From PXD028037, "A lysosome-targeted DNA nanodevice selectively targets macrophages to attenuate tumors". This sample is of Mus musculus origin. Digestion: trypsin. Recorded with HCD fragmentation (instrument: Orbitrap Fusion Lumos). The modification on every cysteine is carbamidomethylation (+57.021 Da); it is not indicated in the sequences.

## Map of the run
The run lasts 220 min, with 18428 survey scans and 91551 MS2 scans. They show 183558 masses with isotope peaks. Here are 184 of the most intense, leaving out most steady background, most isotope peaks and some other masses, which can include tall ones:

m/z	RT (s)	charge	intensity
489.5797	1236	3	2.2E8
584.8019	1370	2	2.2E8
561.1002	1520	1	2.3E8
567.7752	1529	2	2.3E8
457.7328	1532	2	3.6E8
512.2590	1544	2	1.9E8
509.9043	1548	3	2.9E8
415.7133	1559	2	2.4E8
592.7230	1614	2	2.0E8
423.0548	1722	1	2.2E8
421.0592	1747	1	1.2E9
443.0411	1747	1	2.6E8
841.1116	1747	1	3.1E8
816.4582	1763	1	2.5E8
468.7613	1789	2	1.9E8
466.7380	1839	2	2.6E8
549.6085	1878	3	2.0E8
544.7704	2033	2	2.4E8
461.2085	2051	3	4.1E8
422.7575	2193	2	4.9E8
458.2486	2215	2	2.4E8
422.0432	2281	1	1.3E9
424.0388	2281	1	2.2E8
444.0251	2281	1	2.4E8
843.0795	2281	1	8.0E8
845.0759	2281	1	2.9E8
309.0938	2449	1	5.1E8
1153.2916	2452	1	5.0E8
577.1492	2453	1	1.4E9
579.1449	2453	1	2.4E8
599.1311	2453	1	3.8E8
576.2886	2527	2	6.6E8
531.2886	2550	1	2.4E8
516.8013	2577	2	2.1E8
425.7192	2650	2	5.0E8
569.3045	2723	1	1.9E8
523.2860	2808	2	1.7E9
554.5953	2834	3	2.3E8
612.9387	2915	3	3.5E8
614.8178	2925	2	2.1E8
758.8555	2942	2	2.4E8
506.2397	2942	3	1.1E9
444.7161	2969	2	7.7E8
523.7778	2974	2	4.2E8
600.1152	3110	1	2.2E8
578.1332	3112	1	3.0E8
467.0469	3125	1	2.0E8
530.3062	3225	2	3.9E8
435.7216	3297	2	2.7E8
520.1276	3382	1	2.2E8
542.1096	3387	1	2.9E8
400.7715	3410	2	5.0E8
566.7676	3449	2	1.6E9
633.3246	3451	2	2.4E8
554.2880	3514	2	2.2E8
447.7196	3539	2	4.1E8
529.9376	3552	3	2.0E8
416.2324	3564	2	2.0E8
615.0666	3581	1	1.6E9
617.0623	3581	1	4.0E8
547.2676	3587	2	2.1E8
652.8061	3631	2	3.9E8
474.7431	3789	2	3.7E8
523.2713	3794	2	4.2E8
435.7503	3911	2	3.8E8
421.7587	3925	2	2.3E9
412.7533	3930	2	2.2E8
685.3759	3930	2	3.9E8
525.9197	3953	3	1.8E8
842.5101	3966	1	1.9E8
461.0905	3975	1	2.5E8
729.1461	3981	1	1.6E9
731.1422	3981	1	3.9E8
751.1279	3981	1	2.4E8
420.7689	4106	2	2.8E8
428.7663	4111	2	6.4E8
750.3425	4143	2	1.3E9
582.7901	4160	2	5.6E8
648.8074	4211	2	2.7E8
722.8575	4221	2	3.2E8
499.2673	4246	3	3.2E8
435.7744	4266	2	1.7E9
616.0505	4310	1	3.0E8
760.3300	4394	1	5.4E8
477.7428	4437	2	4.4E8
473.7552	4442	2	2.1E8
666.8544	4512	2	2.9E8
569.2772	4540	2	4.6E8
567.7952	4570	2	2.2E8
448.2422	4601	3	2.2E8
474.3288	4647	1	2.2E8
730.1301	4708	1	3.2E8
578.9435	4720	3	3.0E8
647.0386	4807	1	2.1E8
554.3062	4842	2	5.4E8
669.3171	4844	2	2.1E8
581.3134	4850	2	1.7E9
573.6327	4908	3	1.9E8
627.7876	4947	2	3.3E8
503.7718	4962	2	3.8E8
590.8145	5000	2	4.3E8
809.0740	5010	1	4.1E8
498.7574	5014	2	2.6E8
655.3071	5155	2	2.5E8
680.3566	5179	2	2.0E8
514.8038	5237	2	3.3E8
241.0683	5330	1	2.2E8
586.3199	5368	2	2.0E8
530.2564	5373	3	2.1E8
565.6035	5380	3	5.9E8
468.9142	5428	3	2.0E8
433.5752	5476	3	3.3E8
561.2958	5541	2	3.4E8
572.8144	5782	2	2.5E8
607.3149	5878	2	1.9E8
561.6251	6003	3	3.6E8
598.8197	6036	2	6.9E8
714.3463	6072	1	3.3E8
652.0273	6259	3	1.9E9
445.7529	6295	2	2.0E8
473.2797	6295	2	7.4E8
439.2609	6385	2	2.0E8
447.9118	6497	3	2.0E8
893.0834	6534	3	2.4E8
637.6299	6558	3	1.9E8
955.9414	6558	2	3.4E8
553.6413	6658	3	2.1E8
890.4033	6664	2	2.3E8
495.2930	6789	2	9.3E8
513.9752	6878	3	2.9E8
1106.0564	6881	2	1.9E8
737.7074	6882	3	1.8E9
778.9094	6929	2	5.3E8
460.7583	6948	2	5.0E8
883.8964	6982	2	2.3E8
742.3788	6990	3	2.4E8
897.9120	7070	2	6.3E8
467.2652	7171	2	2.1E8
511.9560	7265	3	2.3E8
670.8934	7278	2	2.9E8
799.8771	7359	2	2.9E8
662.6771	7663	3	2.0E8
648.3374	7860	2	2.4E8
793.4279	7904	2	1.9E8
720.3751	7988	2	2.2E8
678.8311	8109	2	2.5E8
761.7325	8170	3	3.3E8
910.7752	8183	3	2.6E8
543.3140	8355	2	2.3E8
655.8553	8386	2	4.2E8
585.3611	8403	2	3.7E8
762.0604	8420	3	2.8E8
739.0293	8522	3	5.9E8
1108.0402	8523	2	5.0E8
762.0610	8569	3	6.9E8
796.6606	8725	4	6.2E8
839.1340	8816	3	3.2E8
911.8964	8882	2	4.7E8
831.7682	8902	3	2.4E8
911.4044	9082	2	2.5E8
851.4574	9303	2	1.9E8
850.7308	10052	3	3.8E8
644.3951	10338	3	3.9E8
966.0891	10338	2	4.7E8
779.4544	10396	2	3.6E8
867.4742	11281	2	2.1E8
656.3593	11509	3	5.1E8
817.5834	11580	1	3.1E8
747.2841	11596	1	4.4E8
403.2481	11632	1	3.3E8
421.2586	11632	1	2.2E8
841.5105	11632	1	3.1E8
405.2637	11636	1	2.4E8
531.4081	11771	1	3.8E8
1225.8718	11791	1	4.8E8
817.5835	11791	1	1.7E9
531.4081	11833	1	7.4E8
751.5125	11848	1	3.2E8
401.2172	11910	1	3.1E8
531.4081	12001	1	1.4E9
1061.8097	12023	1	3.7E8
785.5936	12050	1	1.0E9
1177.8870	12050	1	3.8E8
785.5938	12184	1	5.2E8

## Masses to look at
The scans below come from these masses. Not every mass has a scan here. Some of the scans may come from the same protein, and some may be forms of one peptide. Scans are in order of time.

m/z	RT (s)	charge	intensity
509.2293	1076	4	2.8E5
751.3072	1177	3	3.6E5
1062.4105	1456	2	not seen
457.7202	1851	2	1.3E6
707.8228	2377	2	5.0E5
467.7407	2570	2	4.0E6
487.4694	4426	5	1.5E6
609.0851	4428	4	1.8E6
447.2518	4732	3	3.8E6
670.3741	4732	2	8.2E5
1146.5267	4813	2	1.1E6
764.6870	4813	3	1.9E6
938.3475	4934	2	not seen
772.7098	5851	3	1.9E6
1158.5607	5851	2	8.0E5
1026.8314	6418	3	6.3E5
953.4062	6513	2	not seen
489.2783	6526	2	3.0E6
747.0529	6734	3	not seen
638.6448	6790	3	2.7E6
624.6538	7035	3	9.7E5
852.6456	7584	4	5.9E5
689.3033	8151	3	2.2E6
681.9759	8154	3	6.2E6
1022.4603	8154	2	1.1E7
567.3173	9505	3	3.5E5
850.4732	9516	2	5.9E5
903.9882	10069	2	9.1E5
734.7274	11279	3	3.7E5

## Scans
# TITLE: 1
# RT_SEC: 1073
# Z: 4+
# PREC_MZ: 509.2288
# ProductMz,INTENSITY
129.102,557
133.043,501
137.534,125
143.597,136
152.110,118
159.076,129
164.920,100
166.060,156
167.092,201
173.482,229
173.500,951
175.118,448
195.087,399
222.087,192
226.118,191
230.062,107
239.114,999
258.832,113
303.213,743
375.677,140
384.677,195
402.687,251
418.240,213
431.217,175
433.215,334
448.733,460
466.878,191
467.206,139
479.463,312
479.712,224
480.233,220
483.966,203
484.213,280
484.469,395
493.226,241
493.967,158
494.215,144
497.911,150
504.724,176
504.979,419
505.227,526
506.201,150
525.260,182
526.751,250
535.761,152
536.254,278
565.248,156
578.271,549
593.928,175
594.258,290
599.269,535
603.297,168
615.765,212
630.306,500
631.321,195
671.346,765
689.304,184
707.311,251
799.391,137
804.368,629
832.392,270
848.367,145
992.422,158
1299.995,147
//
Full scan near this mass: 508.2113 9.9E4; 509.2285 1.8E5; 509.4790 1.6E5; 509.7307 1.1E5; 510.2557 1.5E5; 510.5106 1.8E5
Fragment annotation:
| m/z | ion |
|---|---|
| 175.118 | y1 |
| 303.213 | y2 |
| 152.110 | y2^2+ |
| 418.240 | y3 |
| 578.271 | y4 |
| 707.311 | y5 |
| 804.368 | y6 |
| 402.687 | y6^2+ |
| 599.269 | y14^3+ |
| 483.966 | y15^4+ |
| 239.114 | b2 |
| 535.761 | b9^2+ |
| 615.765 | b10^2+ |
| 143.597 | y2-NH3^2+ |
| 689.304 | y5-H2O |
| 526.751 | b9-H2O^2+ |
| 504.724 | p-H2O^4+ |
| 133.043 | immonium C(cam) |
| 484.213 | y15^4+ M+1 |
| 504.979 | p-H2O^4+ M+1 |
| 505.227 | p-H2O^4+ M+2 |
Peptide: THTGERPYQCPECDKR (high)

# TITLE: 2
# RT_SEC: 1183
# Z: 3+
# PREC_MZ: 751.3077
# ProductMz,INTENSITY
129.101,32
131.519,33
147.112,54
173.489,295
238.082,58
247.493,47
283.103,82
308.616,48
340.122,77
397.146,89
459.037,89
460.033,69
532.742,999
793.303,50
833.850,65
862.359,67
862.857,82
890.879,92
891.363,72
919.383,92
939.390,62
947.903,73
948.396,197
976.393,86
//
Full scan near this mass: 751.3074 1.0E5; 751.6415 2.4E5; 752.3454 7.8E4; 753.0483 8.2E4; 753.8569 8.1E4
Fragment annotation:
| m/z | ion |
|---|---|
| 147.112 | y1 |
| 833.850 | y15^2+ |
| 862.359 | y16^2+ |
| 890.879 | y17^2+ |
| 919.383 | y18^2+ |
| 947.903 | y19^2+ |
| 976.393 | y20^2+ |
| 129.101 | y1-H2O |
| 939.390 | y19-NH3^2+ |
| 283.103 | b4-H2O |
| 340.122 | b5-H2O |
| 397.146 | b6-H2O |
| 862.857 | y16^2+ M+1 |
Peptide: EGGGGGGGGGGEEEEEEEASSEKK (fairly high)

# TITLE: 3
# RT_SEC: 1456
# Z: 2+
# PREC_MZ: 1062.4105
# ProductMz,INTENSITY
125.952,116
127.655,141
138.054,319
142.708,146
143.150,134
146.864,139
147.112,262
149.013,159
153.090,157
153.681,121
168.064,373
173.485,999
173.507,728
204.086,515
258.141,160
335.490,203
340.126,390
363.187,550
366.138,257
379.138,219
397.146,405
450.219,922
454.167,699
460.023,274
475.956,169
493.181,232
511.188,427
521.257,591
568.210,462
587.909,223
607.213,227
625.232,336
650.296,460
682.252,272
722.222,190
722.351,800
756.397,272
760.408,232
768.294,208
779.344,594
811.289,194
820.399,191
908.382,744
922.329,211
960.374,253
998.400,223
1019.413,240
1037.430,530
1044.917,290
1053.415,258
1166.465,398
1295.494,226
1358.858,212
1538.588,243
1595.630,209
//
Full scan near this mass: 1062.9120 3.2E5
Fragment annotation:
| m/z | ion |
|---|---|
| 147.112 | y1 |
| 363.187 | y3 |
| 450.219 | y4 |
| 521.257 | y5 |
| 650.296 | y6 |
| 779.344 | y7 |
| 908.382 | y8 |
| 1037.430 | y9 |
| 1166.465 | y10 |
| 1295.494 | y11 |
| 1538.588 | y14 |
| 1595.630 | y15 |
| 258.141 | y2-H2O |
| 1019.413 | y9-H2O |
| 960.374 | y21-H2O^2+ |
| 340.126 | b5-H2O |
| 397.146 | b6-H2O |
| 454.167 | b7-H2O |
| 511.188 | b8-H2O |
| 568.210 | b9-H2O |
| 625.232 | b10-H2O |
| 682.252 | b11-H2O |
| 811.289 | b12-H2O |
| 1053.415 | p-H2O^2+ |
Peptide: EGGGGGGGGGGEEEEEEEASSEK (high)

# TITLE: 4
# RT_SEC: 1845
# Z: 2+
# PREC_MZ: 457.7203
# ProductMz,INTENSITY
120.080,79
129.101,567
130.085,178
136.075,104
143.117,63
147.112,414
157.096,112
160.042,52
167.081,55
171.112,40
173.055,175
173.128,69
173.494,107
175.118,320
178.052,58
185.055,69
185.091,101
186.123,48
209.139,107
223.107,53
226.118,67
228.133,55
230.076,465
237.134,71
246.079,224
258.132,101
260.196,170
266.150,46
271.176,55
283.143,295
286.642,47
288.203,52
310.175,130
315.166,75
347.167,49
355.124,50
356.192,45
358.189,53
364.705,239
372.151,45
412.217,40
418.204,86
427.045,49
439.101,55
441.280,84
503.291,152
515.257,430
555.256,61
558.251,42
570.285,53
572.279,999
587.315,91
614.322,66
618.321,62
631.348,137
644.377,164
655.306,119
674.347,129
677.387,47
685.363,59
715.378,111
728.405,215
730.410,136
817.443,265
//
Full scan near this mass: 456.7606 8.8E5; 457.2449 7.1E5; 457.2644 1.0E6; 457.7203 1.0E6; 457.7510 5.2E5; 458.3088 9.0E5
Fragment annotation:
| m/z | ion |
|---|---|
| 175.118 | y1 |
| 347.167 | y3 |
| 418.204 | y4 |
| 515.257 | y5 |
| 258.132 | y5^2+ |
| 572.279 | y6 |
| 286.642 | y6^2+ |
| 685.363 | y7 |
| 173.055 | b2 |
| 230.076 | b3 |
| 555.256 | y6-NH3 |
| 226.118 | int GPA |
| 228.133 | int GGL |
Peptide: DGGLGPAGDR (high)

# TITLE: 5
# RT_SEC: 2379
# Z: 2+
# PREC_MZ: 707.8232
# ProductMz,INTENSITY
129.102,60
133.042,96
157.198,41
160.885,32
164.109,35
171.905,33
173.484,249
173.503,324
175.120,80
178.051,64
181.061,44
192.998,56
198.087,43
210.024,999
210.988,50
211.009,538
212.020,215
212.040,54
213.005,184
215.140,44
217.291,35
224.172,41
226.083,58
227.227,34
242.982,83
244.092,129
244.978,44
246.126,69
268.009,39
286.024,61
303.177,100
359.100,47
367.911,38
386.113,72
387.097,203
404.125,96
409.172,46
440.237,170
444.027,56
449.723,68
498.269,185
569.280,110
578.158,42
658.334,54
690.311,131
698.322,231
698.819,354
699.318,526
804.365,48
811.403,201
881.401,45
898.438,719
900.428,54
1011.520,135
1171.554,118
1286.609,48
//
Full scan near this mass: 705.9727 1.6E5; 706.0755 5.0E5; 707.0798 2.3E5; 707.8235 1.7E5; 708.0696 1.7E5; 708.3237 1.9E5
Fragment annotation:
| m/z | ion |
|---|---|
| 175.120 | y1 |
| 303.177 | y2 |
| 440.237 | y3 |
| 569.280 | y4 |
| 698.322 | y5 |
| 811.403 | y6 |
| 898.438 | y7 |
| 449.723 | y7^2+ |
| 1011.520 | y8 |
| 1171.554 | y9 |
| 244.092 | b2 |
| 404.125 | b3 |
| 226.083 | b2-H2O |
| 386.113 | b3-H2O |
| 387.097 | b3-NH3 |
| 698.819 | p-H2O^2+ |
| 699.318 | p-NH3^2+ |
| 133.042 | immonium C(cam) |
Peptide: QDCISLEEHQR (high)

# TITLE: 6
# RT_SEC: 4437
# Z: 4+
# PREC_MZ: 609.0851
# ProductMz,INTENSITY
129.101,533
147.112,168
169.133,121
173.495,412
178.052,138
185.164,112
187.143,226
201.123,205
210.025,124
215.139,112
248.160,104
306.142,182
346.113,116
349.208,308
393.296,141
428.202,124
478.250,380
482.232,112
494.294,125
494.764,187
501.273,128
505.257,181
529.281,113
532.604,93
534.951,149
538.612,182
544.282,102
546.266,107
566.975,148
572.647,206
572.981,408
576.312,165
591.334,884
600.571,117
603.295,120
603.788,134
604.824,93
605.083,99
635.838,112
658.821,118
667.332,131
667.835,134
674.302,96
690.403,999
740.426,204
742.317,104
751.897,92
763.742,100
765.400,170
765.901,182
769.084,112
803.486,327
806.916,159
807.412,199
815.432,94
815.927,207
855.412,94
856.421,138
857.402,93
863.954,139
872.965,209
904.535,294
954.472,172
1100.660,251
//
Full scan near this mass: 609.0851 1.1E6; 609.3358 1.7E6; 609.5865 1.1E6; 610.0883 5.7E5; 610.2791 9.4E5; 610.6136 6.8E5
Fragment annotation:
| m/z | ion |
|---|---|
| 147.112 | y1 |
| 248.160 | y2 |
| 349.208 | y3 |
| 478.250 | y4 |
| 591.334 | y5 |
| 690.403 | y6 |
| 803.486 | y7 |
| 904.535 | y8 |
| 1100.660 | y10 |
| 740.426 | y13^2+ |
| 769.084 | y20^3+ |
| 482.232 | b4 |
| 306.142 | b5^2+ |
| 742.317 | b6 |
| 855.412 | b7 |
| 428.202 | b7^2+ |
| 954.472 | b8 |
| 546.266 | b9^2+ |
| 603.295 | b10^2+ |
| 667.332 | b11^2+ |
| 765.400 | b13^2+ |
| 815.927 | b14^2+ |
| 544.282 | b14^3+ |
| 129.101 | y1-H2O |
| 658.821 | b11-NH3^2+ |
| 806.916 | b14-H2O^2+ |
| 807.412 | b14-NH3^2+ |
| 863.954 | b15-NH3^2+ |
| 604.824 | p-NH3^4+ |
| 187.143 | int TI-CO |
| 201.123 | int VT |
| 215.139 | int TI |
| 667.835 | b11^2+ M+1 |
| 765.901 | b13^2+ M+1 |
Peptide: KSEHEMLVHNKPVTIVLETTK (high)

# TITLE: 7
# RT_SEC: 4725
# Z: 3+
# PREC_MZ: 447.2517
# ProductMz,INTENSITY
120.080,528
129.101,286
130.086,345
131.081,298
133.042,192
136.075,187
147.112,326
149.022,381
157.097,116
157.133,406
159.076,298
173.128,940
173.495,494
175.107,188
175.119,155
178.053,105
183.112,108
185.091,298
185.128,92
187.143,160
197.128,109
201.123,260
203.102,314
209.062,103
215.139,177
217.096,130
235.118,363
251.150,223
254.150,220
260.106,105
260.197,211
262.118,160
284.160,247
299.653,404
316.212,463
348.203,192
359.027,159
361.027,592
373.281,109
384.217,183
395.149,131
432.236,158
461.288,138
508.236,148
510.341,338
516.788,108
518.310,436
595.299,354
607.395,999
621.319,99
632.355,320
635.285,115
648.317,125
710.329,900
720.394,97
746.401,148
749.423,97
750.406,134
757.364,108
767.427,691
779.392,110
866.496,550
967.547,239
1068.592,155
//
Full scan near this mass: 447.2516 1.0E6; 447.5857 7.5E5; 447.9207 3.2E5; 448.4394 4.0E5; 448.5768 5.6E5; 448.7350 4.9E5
Fragment annotation:
| m/z | ion |
|---|---|
| 147.112 | y1 |
| 260.197 | y2 |
| 373.281 | y3 |
| 187.143 | y3^2+ |
| 510.341 | y4 |
| 607.395 | y5 |
| 767.427 | y6 |
| 384.217 | y6^2+ |
| 866.496 | y7 |
| 967.547 | y8 |
| 1068.592 | y9 |
| 159.076 | b2 |
| 129.101 | y1-H2O |
| 130.086 | y1-NH3 |
| 750.406 | y6-NH3 |
| 254.150 | b3-H2O |
| 131.081 | a2 |
| 348.203 | int PHI |
| 395.149 | int CPH |
| 461.288 | int PHII |
| 508.236 | int CPHI |
| 133.042 | immonium C(cam) |
Peptide: ASITTVCPHIIK (high)

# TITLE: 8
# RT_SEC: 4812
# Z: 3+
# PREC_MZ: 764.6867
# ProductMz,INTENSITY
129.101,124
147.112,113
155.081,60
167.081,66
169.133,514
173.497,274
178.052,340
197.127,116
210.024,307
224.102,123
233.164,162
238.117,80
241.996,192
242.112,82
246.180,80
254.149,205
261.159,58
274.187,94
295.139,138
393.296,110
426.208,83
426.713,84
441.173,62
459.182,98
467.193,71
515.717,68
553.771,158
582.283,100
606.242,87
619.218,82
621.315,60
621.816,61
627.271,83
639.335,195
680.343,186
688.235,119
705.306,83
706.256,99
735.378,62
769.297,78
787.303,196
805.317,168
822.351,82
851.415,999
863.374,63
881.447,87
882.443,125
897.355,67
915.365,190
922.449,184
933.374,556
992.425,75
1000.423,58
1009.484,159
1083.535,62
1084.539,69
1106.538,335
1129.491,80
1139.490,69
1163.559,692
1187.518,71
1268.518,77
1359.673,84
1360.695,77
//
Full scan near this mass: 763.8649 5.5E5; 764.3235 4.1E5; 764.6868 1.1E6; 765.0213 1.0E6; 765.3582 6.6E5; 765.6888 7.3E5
Fragment annotation:
| m/z | ion |
|---|---|
| 147.112 | y1 |
| 246.180 | y2 |
| 639.335 | y5 |
| 851.415 | y7 |
| 426.208 | y7^2+ |
| 922.449 | y8 |
| 1009.484 | y9 |
| 1106.538 | y10 |
| 553.771 | y10^2+ |
| 1163.559 | y11 |
| 582.283 | y11^2+ |
| 1359.673 | y13 |
| 680.343 | y13^2+ |
| 459.182 | b6 |
| 619.218 | b7 |
| 706.256 | b8 |
| 805.317 | b9 |
| 933.374 | b10 |
| 1129.491 | b12 |
| 129.101 | y1-H2O |
| 621.315 | y5-H2O |
| 735.378 | y14-H2O^2+ |
| 441.173 | b6-H2O |
| 688.235 | b8-H2O |
| 787.303 | b9-H2O |
| 915.365 | b10-H2O |
| 155.081 | int GP |
| 169.133 | int PV-CO |
| 197.127 | int PV |
| 224.102 | int GPS-H2O |
| 242.112 | int GPS |
| 254.149 | int PVG |
| 606.242 | int PDTYE |
| 705.306 | int PDTYEV |
| 426.713 | y7^2+ M+1 |
Peptide: ASGGGECSVQPVGPSAPDTYEVK (high)

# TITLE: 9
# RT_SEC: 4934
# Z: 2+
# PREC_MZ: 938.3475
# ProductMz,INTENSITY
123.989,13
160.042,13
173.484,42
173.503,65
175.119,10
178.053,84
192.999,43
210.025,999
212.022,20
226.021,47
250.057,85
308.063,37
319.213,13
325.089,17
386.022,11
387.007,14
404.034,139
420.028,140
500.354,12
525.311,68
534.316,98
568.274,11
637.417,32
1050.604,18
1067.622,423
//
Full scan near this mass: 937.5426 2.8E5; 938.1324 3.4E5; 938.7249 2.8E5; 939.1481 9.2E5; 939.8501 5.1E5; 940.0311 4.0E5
Fragment annotation: no assignments
Peptide: not identified

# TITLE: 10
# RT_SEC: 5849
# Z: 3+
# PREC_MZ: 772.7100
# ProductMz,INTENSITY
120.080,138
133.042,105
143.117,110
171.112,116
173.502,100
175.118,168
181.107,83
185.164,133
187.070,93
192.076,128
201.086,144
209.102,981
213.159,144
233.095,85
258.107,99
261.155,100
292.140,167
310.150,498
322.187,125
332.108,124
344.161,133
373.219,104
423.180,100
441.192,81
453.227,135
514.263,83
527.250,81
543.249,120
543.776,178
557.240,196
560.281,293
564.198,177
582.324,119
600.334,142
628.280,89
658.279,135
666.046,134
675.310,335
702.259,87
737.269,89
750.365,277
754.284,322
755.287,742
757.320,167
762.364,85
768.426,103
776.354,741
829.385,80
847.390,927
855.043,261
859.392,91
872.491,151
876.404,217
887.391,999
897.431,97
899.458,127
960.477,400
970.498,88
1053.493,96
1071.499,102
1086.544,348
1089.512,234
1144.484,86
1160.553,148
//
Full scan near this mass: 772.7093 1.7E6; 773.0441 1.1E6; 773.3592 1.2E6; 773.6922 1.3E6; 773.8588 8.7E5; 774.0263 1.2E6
Fragment annotation:
| m/z | ion |
|---|---|
| 175.118 | y1 |
| 560.281 | y4 |
| 675.310 | y5 |
| 776.354 | y6 |
| 847.390 | y7 |
| 960.477 | y8 |
| 1089.512 | y9 |
| 1160.553 | y10 |
| 213.159 | b2 |
| 600.334 | b6 |
| 768.426 | b8 |
| 899.458 | b9 |
| 970.498 | b10 |
| 543.249 | y4-NH3 |
| 658.279 | y5-NH3 |
| 829.385 | y7-H2O |
| 1071.499 | y9-H2O |
| 582.324 | b6-H2O |
| 185.164 | a2 |
| 258.107 | int AGE |
| 557.240 | int PAMAGE |
Peptide: VLSQATPAMAGEAELATDQQER (high)

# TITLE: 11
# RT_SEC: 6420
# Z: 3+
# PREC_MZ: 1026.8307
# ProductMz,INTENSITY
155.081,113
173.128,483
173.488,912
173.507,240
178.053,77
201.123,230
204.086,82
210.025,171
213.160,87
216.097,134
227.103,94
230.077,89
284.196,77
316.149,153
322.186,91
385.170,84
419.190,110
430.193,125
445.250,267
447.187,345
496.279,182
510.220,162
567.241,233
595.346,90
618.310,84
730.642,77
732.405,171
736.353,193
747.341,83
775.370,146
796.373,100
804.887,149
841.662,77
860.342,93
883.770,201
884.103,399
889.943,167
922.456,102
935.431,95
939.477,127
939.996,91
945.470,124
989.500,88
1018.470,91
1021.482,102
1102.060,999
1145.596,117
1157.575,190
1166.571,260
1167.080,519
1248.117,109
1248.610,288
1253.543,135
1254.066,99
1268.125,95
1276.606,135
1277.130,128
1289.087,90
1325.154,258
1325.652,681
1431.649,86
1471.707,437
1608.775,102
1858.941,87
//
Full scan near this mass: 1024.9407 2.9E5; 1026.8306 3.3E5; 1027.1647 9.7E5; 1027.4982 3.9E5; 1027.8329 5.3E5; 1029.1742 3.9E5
Fragment annotation:
| m/z | ion |
|---|---|
| 445.250 | y4 |
| 775.370 | y8 |
| 945.470 | y10 |
| 1145.596 | y12 |
| 1471.707 | y16 |
| 736.353 | y16^2+ |
| 1608.775 | y17 |
| 804.887 | y17^2+ |
| 889.943 | y19^2+ |
| 939.477 | y20^2+ |
| 1102.060 | y23^2+ |
| 1166.571 | y24^2+ |
| 1248.117 | y25^2+ |
| 1276.606 | y26^2+ |
| 1325.154 | y27^2+ |
| 201.123 | b2 |
| 316.149 | b3 |
| 430.193 | b4 |
| 747.341 | b7 |
| 796.373 | y17-NH3^2+ |
| 1157.575 | y24-H2O^2+ |
| 1268.125 | y26-NH3^2+ |
| 510.220 | b5-NH3 |
| 567.241 | b6-NH3 |
| 173.128 | a2 |
| 155.081 | int PG |
| 216.097 | int GGT |
| 227.103 | int EP |
| 230.077 | int DN |
| 447.187 | int PGYE |
| 496.279 | int PEVVA |
| 595.346 | int PEVVAV |
| 1167.080 | y24^2+ M+1 |
| 1248.610 | y25^2+ M+1 |
| 1325.652 | y27^2+ M+1 |
Peptide: SIDNPGYEPEVVAVHPGGDTVAVGGTDGNVR (high)

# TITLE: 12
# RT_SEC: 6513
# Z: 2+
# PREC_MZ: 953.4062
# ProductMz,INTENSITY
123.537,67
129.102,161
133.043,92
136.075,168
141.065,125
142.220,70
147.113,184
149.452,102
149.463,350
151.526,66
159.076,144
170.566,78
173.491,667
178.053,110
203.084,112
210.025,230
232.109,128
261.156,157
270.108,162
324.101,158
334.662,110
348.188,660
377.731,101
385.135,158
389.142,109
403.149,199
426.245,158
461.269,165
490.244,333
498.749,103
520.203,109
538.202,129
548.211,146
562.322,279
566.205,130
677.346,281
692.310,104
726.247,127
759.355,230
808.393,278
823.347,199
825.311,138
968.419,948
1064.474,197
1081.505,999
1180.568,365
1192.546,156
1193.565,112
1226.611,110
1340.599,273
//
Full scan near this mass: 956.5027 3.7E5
Fragment annotation:
| m/z | ion |
|---|---|
| 147.113 | y1 |
| 261.156 | y2 |
| 348.188 | y3 |
| 461.269 | y4 |
| 562.322 | y5 |
| 677.346 | y6 |
| 808.393 | y7 |
| 968.419 | y8 |
| 1081.505 | y9 |
| 1180.568 | y10 |
| 1340.599 | y11 |
| 159.076 | b2 |
| 403.149 | b4 |
| 566.205 | b5 |
| 726.247 | b6 |
| 825.311 | b7 |
| 129.102 | y1-H2O |
| 1064.474 | y9-NH3 |
| 141.065 | b2-H2O |
| 270.108 | b3-H2O |
| 385.135 | b4-H2O |
| 324.101 | int YC |
| 133.043 | immonium C(cam) |
| 136.075 | immonium Y |
Peptide: GTEDYCVICMDTISNK (high)

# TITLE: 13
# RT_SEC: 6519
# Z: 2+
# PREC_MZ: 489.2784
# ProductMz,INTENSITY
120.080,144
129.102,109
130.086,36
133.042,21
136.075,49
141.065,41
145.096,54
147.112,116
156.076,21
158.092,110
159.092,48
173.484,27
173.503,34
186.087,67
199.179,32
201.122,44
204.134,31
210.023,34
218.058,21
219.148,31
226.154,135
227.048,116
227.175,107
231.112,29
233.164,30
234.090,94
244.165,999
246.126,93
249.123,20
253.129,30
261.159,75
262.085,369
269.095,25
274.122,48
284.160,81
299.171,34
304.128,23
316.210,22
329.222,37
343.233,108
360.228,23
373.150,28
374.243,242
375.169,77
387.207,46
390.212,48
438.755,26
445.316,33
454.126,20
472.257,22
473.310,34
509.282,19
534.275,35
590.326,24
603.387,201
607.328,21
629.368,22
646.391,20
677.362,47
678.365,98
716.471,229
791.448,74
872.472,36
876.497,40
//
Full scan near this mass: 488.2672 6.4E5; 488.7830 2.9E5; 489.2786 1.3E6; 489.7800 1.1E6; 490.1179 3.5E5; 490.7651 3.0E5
Fragment annotation:
| m/z | ion |
|---|---|
| 147.112 | y1 |
| 244.165 | y2 |
| 343.233 | y3 |
| 603.387 | y5 |
| 716.471 | y6 |
| 876.497 | y7 |
| 438.755 | y7^2+ |
| 262.085 | b2 |
| 375.169 | b3 |
| 129.102 | y1-H2O |
| 130.086 | y1-NH3 |
| 226.154 | y2-H2O |
| 234.090 | a2 |
| 199.179 | int IL-CO |
| 227.175 | int IL |
| 233.164 | int LF-CO |
| 246.126 | int CI-CO |
| 261.159 | int LF |
| 274.122 | int CI |
| 360.228 | int LFV |
| 374.243 | int ILF |
| 387.207 | int CIL |
| 473.310 | int ILFV |
| 534.275 | int CILF |
| 120.080 | immonium F |
| 133.042 | immonium C(cam) |
Peptide: TCILFVPK (high)
Likely also present: NALSSLWGK (2+), giving b2 186.087, y2 204.134, b3 299.171, y3 390.212, y5 590.326, y6 677.362

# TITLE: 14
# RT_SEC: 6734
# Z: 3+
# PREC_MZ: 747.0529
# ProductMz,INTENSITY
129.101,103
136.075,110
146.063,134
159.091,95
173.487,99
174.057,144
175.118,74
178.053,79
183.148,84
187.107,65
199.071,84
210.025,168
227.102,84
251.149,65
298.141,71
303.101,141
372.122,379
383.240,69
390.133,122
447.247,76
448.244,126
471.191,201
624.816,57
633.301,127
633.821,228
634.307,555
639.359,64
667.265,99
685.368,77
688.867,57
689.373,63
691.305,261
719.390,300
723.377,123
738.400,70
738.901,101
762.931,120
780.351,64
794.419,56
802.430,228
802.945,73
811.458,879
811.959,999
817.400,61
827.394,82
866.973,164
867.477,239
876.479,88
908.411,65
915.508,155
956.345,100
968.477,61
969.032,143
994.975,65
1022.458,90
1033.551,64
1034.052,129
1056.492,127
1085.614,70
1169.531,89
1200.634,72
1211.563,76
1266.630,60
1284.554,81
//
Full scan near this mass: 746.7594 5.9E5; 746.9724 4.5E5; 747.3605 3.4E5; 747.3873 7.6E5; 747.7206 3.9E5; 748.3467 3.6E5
Fragment annotation:
| m/z | ion |
|---|---|
| 383.240 | y3 |
| 639.359 | y5 |
| 802.430 | y6 |
| 915.508 | y7 |
| 1085.614 | y9 |
| 1200.634 | y10 |
| 762.931 | y13^2+ |
| 811.458 | y14^2+ |
| 969.032 | y17^2+ |
| 1033.551 | y18^2+ |
| 689.373 | y18^3+ |
| 174.057 | b1 |
| 303.101 | b2 |
| 390.133 | b3 |
| 1211.563 | b11 |
| 129.101 | y1-H2O |
| 802.945 | y14-NH3^2+ |
| 866.973 | y15-H2O^2+ |
| 867.477 | y15-NH3^2+ |
| 372.122 | b3-H2O |
| 471.191 | b4-H2O |
| 146.063 | a1 |
| 136.075 | immonium Y |
| 811.959 | y14^2+ M+1 |
| 1034.052 | y18^2+ M+1 |
Peptide: (ac)-MESVEPPVKDGILYQQHVK (high)

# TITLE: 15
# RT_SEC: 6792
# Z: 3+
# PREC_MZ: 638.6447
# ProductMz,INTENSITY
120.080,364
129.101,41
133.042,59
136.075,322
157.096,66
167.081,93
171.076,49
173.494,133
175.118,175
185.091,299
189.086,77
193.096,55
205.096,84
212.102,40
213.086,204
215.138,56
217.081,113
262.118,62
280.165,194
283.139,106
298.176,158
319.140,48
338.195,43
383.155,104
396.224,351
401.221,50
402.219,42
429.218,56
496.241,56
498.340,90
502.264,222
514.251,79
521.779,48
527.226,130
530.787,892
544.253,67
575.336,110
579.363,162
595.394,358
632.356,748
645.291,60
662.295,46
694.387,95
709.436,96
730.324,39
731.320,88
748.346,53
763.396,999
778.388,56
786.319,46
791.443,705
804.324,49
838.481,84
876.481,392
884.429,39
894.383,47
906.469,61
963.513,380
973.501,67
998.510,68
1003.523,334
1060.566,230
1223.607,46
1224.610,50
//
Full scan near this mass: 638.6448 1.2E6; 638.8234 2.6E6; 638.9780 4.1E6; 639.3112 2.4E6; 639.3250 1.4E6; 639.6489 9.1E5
Fragment annotation:
| m/z | ion |
|---|---|
| 175.118 | y1 |
| 579.363 | y4 |
| 694.387 | y5 |
| 791.443 | y6 |
| 396.224 | y6^2+ |
| 906.469 | y7 |
| 1003.523 | y8 |
| 502.264 | y8^2+ |
| 1223.607 | y10 |
| 778.388 | y13^2+ |
| 205.096 | b2 |
| 262.118 | b3 |
| 544.253 | b6 |
| 748.346 | b8 |
| 527.226 | b6-NH3 |
| 730.324 | b8-H2O |
| 731.320 | b8-NH3 |
| 894.383 | b9-NH3 |
| 212.102 | int GGP |
| 283.139 | int PAN |
| 319.140 | int NFG |
| 120.080 | immonium F |
| 136.075 | immonium Y |
| 1224.610 | y10 M+1 |
Peptide: FGGPANFGYPDPDYLKR (high)
Likely also present: TDPSIMGGMIVR (2+), giving b2 217.081, b5 514.251, y5 575.336, y6 632.356, b6 645.291, y7 763.396, y8 876.481, y9 963.513, y10 1060.566

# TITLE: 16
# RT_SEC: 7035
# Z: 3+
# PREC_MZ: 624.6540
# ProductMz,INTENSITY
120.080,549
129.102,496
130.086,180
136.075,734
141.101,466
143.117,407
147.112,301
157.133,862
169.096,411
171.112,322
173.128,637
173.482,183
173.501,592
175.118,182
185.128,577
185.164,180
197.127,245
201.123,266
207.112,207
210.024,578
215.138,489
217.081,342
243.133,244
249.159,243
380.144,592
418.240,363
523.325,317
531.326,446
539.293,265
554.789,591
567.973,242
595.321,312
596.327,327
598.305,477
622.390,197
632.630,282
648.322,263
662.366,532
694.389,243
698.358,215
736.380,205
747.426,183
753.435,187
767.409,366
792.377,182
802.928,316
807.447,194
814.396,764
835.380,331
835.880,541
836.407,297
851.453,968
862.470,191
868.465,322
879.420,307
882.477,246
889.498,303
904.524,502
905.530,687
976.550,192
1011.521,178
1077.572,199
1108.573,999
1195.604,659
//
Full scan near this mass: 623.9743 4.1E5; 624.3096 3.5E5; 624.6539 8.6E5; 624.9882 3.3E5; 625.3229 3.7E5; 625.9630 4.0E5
Fragment annotation:
| m/z | ion |
|---|---|
| 147.112 | y1 |
| 523.325 | y4 |
| 622.390 | y5 |
| 753.435 | y6 |
| 882.477 | y7 |
| 1011.521 | y8 |
| 1108.573 | y9 |
| 554.789 | y9^2+ |
| 1195.604 | y10 |
| 598.305 | y10^2+ |
| 736.380 | y12^2+ |
| 185.128 | b2 |
| 129.102 | y1-H2O |
| 130.086 | y1-NH3 |
| 157.133 | a2 |
| 380.144 | int SEY |
| 120.080 | immonium F |
| 136.075 | immonium Y |
Peptide: LASEYLSPEEMVTFKK (high)
Likely also present: QISRPSAAGINLMIGSVR (3+), giving y1 175.118, y4 418.240, y5 531.326, y6 662.366, b9 868.465, y8 889.498

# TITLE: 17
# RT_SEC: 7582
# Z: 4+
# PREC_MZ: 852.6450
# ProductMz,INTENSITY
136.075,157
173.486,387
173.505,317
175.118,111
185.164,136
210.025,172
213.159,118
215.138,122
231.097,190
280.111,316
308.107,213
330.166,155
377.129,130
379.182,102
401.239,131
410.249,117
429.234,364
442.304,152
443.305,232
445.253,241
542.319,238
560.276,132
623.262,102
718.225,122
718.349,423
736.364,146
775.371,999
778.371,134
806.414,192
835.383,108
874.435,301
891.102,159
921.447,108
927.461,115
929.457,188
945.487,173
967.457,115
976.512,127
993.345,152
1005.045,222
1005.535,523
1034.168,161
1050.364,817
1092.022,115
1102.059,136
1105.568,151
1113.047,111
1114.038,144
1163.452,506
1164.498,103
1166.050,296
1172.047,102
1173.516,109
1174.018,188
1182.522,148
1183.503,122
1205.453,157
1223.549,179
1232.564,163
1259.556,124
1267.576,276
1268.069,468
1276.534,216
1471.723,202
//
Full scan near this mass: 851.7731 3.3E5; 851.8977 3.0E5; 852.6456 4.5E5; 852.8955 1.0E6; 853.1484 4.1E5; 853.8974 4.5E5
Fragment annotation:
| m/z | ion |
|---|---|
| 175.118 | y1 |
| 445.253 | y4 |
| 560.276 | y5 |
| 718.349 | y7 |
| 775.371 | y8 |
| 874.435 | y9 |
| 945.487 | y10 |
| 1471.723 | y16 |
| 736.364 | y16^2+ |
| 1102.059 | y23^2+ |
| 967.457 | y29^3+ |
| 1034.168 | y31^3+ |
| 308.107 | b2 |
| 1205.453 | b10 |
| 1182.522 | b22^2+ |
| 1267.576 | b24^2+ |
| 379.182 | y8-H2O^2+ |
| 927.461 | y10-H2O |
| 377.129 | b3-H2O |
| 1173.516 | b22-H2O^2+ |
| 1174.018 | b22-NH3^2+ |
| 1223.549 | b23-NH3^2+ |
| 280.111 | a2 |
| 136.075 | immonium Y |
| 1268.069 | b24^2+ M+1 |
Peptide: CFSIDNPGYEPEVVAVHPGGDTVAVGGTDGNVR plus a sodium ion in place of a proton (+21.982 Da), site not determined (low)

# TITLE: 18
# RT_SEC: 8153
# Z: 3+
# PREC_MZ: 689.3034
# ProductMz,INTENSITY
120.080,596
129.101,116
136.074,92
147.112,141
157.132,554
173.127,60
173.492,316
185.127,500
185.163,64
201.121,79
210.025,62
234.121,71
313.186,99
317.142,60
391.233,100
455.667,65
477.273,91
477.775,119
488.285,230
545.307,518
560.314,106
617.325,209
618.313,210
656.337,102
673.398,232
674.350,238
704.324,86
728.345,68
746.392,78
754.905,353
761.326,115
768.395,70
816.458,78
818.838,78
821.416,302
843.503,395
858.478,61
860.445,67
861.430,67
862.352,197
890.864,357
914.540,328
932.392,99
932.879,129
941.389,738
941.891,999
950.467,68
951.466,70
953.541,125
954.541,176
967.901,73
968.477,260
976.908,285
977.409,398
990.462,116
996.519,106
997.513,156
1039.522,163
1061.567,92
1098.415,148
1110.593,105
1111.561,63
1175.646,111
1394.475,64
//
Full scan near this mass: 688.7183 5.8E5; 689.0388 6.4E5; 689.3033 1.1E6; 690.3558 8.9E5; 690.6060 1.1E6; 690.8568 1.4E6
Fragment annotation:
| m/z | ion |
|---|---|
| 147.112 | y1 |
| 391.233 | y3 |
| 488.285 | y4 |
| 545.307 | y5 |
| 674.350 | y6 |
| 821.416 | y7 |
| 968.477 | y8 |
| 1039.522 | y9 |
| 761.326 | y13^2+ |
| 818.838 | y14^2+ |
| 862.352 | y15^2+ |
| 890.864 | y16^2+ |
| 941.389 | y17^2+ |
| 976.908 | y18^2+ |
| 185.127 | b2 |
| 1098.415 | b11 |
| 129.101 | y1-H2O |
| 656.337 | y6-H2O |
| 950.467 | y8-H2O |
| 951.466 | y8-NH3 |
| 932.879 | y17-NH3^2+ |
| 967.901 | y18-H2O^2+ |
| 157.132 | a2 |
| 317.142 | int ATGS |
| 120.080 | immonium F |
| 941.891 | y17^2+ M+1 |
| 977.409 | y18^2+ M+1 |
Peptide: LATGSDDNCAAFFEGPPFK + a sodium ion in place of a proton (+21.982 Da) (site open) (fairly high)

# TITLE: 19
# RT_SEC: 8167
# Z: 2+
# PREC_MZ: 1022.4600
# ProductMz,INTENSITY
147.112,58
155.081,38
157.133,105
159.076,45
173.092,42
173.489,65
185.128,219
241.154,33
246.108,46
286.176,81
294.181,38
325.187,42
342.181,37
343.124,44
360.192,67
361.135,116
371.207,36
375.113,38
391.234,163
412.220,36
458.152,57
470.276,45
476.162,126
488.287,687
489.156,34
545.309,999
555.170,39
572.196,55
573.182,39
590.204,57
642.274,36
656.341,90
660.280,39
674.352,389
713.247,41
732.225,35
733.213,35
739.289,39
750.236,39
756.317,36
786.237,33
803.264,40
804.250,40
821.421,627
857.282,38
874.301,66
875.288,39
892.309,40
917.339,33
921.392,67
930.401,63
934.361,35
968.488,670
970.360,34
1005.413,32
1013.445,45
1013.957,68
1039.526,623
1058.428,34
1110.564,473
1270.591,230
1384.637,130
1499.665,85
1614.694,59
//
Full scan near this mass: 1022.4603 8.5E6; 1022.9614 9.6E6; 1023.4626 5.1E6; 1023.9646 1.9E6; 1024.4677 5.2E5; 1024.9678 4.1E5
Compared with scan 18, the neutral mass is about 21.98 Da lighter. Recurring here: that scan's y1, y3, y4, y5, y6, y7, y8 and y9. Moved by the same mass, divided by the ion's charge: scan 18's y17^2+ to 930.401.
Fragment annotation:
| m/z | ion |
|---|---|
| 147.112 | y1 |
| 294.181 | y2 |
| 391.234 | y3 |
| 488.287 | y4 |
| 545.309 | y5 |
| 674.352 | y6 |
| 821.421 | y7 |
| 968.488 | y8 |
| 1039.526 | y9 |
| 1110.564 | y10 |
| 1270.591 | y11 |
| 1384.637 | y12 |
| 1499.665 | y13 |
| 1614.694 | y14 |
| 930.401 | y17^2+ |
| 185.128 | b2 |
| 286.176 | b3 |
| 660.280 | b7 |
| 934.361 | b9 |
| 470.276 | y4-H2O |
| 656.341 | y6-H2O |
| 921.392 | y17-H2O^2+ |
| 325.187 | b4-H2O |
| 412.220 | b5-H2O |
| 642.274 | b7-H2O |
| 756.317 | b8-H2O |
| 917.339 | b9-NH3 |
| 1058.428 | b11-H2O |
| 157.133 | a2 |
| 155.081 | int GP |
| 159.076 | int TG |
| 173.092 | int AT |
| 246.108 | int TGS |
| 342.181 | int PPF |
| 361.135 | int TGSD |
| 375.113 | int GSDD |
Peptide: LATGSDDNCAAFFEGPPFK (high)

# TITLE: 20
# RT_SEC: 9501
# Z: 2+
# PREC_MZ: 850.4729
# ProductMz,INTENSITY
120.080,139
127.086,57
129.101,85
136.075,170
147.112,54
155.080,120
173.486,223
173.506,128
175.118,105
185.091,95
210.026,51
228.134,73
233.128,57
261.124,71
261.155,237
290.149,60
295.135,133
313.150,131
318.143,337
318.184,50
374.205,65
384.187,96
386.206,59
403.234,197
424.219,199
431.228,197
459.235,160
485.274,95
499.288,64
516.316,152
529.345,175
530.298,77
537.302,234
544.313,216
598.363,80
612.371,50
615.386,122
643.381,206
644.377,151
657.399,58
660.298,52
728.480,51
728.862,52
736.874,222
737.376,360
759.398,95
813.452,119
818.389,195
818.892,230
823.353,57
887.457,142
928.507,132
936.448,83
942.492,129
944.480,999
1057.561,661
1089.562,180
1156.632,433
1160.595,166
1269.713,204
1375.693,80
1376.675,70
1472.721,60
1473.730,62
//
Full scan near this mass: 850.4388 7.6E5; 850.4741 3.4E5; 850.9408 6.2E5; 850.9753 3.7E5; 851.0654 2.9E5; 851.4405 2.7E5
Fragment annotation:
| m/z | ion |
|---|---|
| 175.118 | y1 |
| 529.345 | y4 |
| 644.377 | y5 |
| 759.398 | y6 |
| 887.457 | y7 |
| 944.480 | y8 |
| 1057.561 | y9 |
| 1156.632 | y10 |
| 1269.713 | y11 |
| 155.080 | b2 |
| 318.143 | b3 |
| 431.228 | b4 |
| 544.313 | b5 |
| 643.381 | b6 |
| 813.452 | y14-NH3^2+ |
| 127.086 | a2 |
| 290.149 | a3 |
| 403.234 | a4 |
| 516.316 | a5 |
| 615.386 | a6 |
| 233.128 | int PY-CO |
| 261.124 | int PY |
| 374.205 | int PYL |
| 136.075 | immonium Y |
Peptide: GPYLLVLGQDDIQLR (high)
Likely also present: GGLPSQAFEYILYNK (2+), giving y1 147.112, b3 228.134, y2 261.155, y3 424.219, y4 537.302, y7 942.492, y8 1089.562, y9 1160.595, y11 1375.693

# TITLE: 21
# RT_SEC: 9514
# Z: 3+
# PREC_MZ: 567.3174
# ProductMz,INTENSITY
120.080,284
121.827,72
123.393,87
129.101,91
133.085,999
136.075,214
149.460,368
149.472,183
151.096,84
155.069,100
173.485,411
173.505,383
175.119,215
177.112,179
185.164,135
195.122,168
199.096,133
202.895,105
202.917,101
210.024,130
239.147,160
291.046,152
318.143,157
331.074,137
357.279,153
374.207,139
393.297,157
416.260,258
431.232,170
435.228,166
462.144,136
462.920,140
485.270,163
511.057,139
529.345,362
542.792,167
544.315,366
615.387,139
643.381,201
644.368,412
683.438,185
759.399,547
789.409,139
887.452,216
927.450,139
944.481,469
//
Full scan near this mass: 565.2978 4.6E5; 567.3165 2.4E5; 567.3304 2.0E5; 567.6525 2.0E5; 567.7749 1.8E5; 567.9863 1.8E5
Same neutral mass as scan 20, at another charge and at about the same time. Shared peaks include scan 20's b5, b6, y1, y4, y5, y6, y7 and y8.
Fragment annotation:
| m/z | ion |
|---|---|
| 175.119 | y1 |
| 416.260 | y3 |
| 529.345 | y4 |
| 644.368 | y5 |
| 759.399 | y6 |
| 887.452 | y7 |
| 944.481 | y8 |
| 318.143 | b3 |
| 431.232 | b4 |
| 544.315 | b5 |
| 643.381 | b6 |
| 435.228 | y7-H2O^2+ |
| 927.450 | y8-NH3 |
| 615.387 | a6 |
| 374.207 | int PYL |
| 136.075 | immonium Y |
Peptide: GPYLLVLGQDDIQLR (high)

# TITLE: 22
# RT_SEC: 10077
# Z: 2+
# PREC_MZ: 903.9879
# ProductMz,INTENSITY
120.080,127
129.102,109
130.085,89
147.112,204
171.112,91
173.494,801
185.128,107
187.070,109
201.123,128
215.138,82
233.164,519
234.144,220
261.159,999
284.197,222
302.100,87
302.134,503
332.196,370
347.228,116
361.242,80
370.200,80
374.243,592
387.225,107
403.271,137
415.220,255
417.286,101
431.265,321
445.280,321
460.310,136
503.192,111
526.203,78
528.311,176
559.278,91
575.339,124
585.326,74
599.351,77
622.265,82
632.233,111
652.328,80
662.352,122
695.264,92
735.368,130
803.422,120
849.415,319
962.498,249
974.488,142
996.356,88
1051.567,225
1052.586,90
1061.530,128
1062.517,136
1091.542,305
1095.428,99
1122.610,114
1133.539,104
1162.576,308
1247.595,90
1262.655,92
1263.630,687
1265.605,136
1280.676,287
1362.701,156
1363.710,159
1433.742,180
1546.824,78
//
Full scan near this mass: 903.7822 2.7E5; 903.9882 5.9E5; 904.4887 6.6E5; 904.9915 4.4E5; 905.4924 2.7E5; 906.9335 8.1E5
Fragment annotation:
| m/z | ion |
|---|---|
| 147.112 | y1 |
| 234.144 | y2 |
| 347.228 | y3 |
| 460.310 | y4 |
| 575.339 | y5 |
| 735.368 | y6 |
| 849.415 | y7 |
| 962.498 | y8 |
| 1091.542 | y9 |
| 1162.576 | y10 |
| 1263.630 | y11 |
| 1362.701 | y12 |
| 1433.742 | y13 |
| 1546.824 | y14 |
| 261.159 | b2 |
| 374.243 | b3 |
| 445.280 | b4 |
| 129.102 | y1-H2O |
| 130.085 | y1-NH3 |
| 233.164 | a2 |
| 417.286 | a4 |
| 171.112 | int AV |
| 185.128 | int LA |
| 201.123 | int VT |
| 284.197 | int LAV |
| 302.134 | int TAE |
| 332.196 | int FLA |
| 415.220 | int TAEL |
| 431.265 | int FLAV |
| 503.192 | int LNCD |
| 120.080 | immonium F |
| 1363.710 | y12 M+1 |
Peptide: IFLAVTAELNCDLLSK (high)

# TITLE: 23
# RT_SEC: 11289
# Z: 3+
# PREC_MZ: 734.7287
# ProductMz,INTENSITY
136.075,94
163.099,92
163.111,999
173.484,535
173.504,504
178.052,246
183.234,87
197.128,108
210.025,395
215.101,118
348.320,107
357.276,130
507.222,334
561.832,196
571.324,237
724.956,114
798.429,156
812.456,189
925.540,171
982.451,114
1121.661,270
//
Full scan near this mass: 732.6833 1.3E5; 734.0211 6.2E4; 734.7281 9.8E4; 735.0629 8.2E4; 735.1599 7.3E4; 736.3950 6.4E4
Fragment annotation:
| m/z | ion |
|---|---|
| 812.456 | y6 |
| 925.540 | y7 |
| 1121.661 | y9 |
| 982.451 | b9 |
| 136.075 | immonium Y |
Peptide: EPPDQSSIQVPVLLLEYFK (low)

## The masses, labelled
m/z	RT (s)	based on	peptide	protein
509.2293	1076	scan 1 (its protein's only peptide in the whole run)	THTGERPYQCPECDKR	Znf771 (rests on one peptide)
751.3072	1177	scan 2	EGGGGGGGGGGEEEEEEEASSEKK	Expressed sequence AA414768 (A0ABJ3HP67)
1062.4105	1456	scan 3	EGGGGGGGGGGEEEEEEEASSEK	Expressed sequence AA414768 (A0ABJ3HP67)
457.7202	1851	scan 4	DGGLGPAGDR	Dok3
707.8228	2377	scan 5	QDCISLEEHQR	Dtx3l
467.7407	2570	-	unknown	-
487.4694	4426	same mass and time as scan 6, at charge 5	KSEHEMLVHNKPVTIVLETTK	Dtx3l
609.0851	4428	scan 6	KSEHEMLVHNKPVTIVLETTK	Dtx3l
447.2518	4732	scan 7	ASITTVCPHIIK	Dtx3l
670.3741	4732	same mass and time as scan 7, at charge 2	ASITTVCPHIIK	Dtx3l
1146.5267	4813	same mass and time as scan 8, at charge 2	ASGGGECSVQPVGPSAPDTYEVK	Dtx3l
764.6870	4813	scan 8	ASGGGECSVQPVGPSAPDTYEVK	Dtx3l
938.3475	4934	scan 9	unknown	-
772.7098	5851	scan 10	VLSQATPAMAGEAELATDQQER	Hspbp1
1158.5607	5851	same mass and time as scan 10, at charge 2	VLSQATPAMAGEAELATDQQER	Hspbp1
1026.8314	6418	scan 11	SIDNPGYEPEVVAVHPGGDTVAVGGTDGNVR	Wdr1
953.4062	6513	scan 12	GTEDYCVICMDTISNK	Dtx3l
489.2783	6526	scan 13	TCILFVPK	Dtx3l
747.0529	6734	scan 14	(ac)-MESVEPPVKDGILYQQHVK	Dok3
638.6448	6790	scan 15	FGGPANFGYPDPDYLKR	Dtx3l
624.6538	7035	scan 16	LASEYLSPEEMVTFKK	Sart1
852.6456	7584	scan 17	CFSIDNPGYEPEVVAVHPGGDTVAVGGTDGNVR, carrying a sodium ion in place of a proton (+21.982 Da) at an undetermined site (only a guess)	Wdr1, if the peptide is right
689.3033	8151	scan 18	LATGSDDNCAAFFEGPPFK, carrying a sodium ion in place of a proton (+21.982 Da) at an undetermined site	Wdr1
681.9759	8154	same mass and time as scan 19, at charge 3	LATGSDDNCAAFFEGPPFK	Wdr1
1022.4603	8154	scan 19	LATGSDDNCAAFFEGPPFK	Wdr1
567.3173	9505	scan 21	GPYLLVLGQDDIQLR	Dok3
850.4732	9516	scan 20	GPYLLVLGQDDIQLR	Dok3
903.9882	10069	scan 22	IFLAVTAELNCDLLSK	Dtx3l
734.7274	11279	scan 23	EPPDQSSIQVPVLLLEYFK (uncertain)	Dtx3l, if the peptide is right

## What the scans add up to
- Scans 2 and 3: 2 peptides of Expressed sequence AA414768 (AA414768, A0ABJ3HP67). These scans cover residues 158-181 of its 387 residues.
- Scans 4, 14, 20 and 21: 3 peptides of Docking protein 3 (Dok3, Q9QZK7). These scans cover residues 1-19, 50-59 and 178-192 of its 444 residues.
- Scans 5, 6, 7, 8, 12, 13, 15 and 22: 8 peptides of E3 ubiquitin-protein ligase DTX3L (Dtx3l, Q3UIR3). These scans cover residues 34-56, 69-89, 146-161, 165-176, 312-322, 420-427, 564-579 and 721-737 of its 748 residues. Scan 23 may belong here too.
- Scans 11, 18 and 19: 2 peptides of WD repeat-containing protein 1 (Wdr1, O88342). These scans cover residues 162-180 and 440-470 of its 606 residues. Scan 17 may belong here too.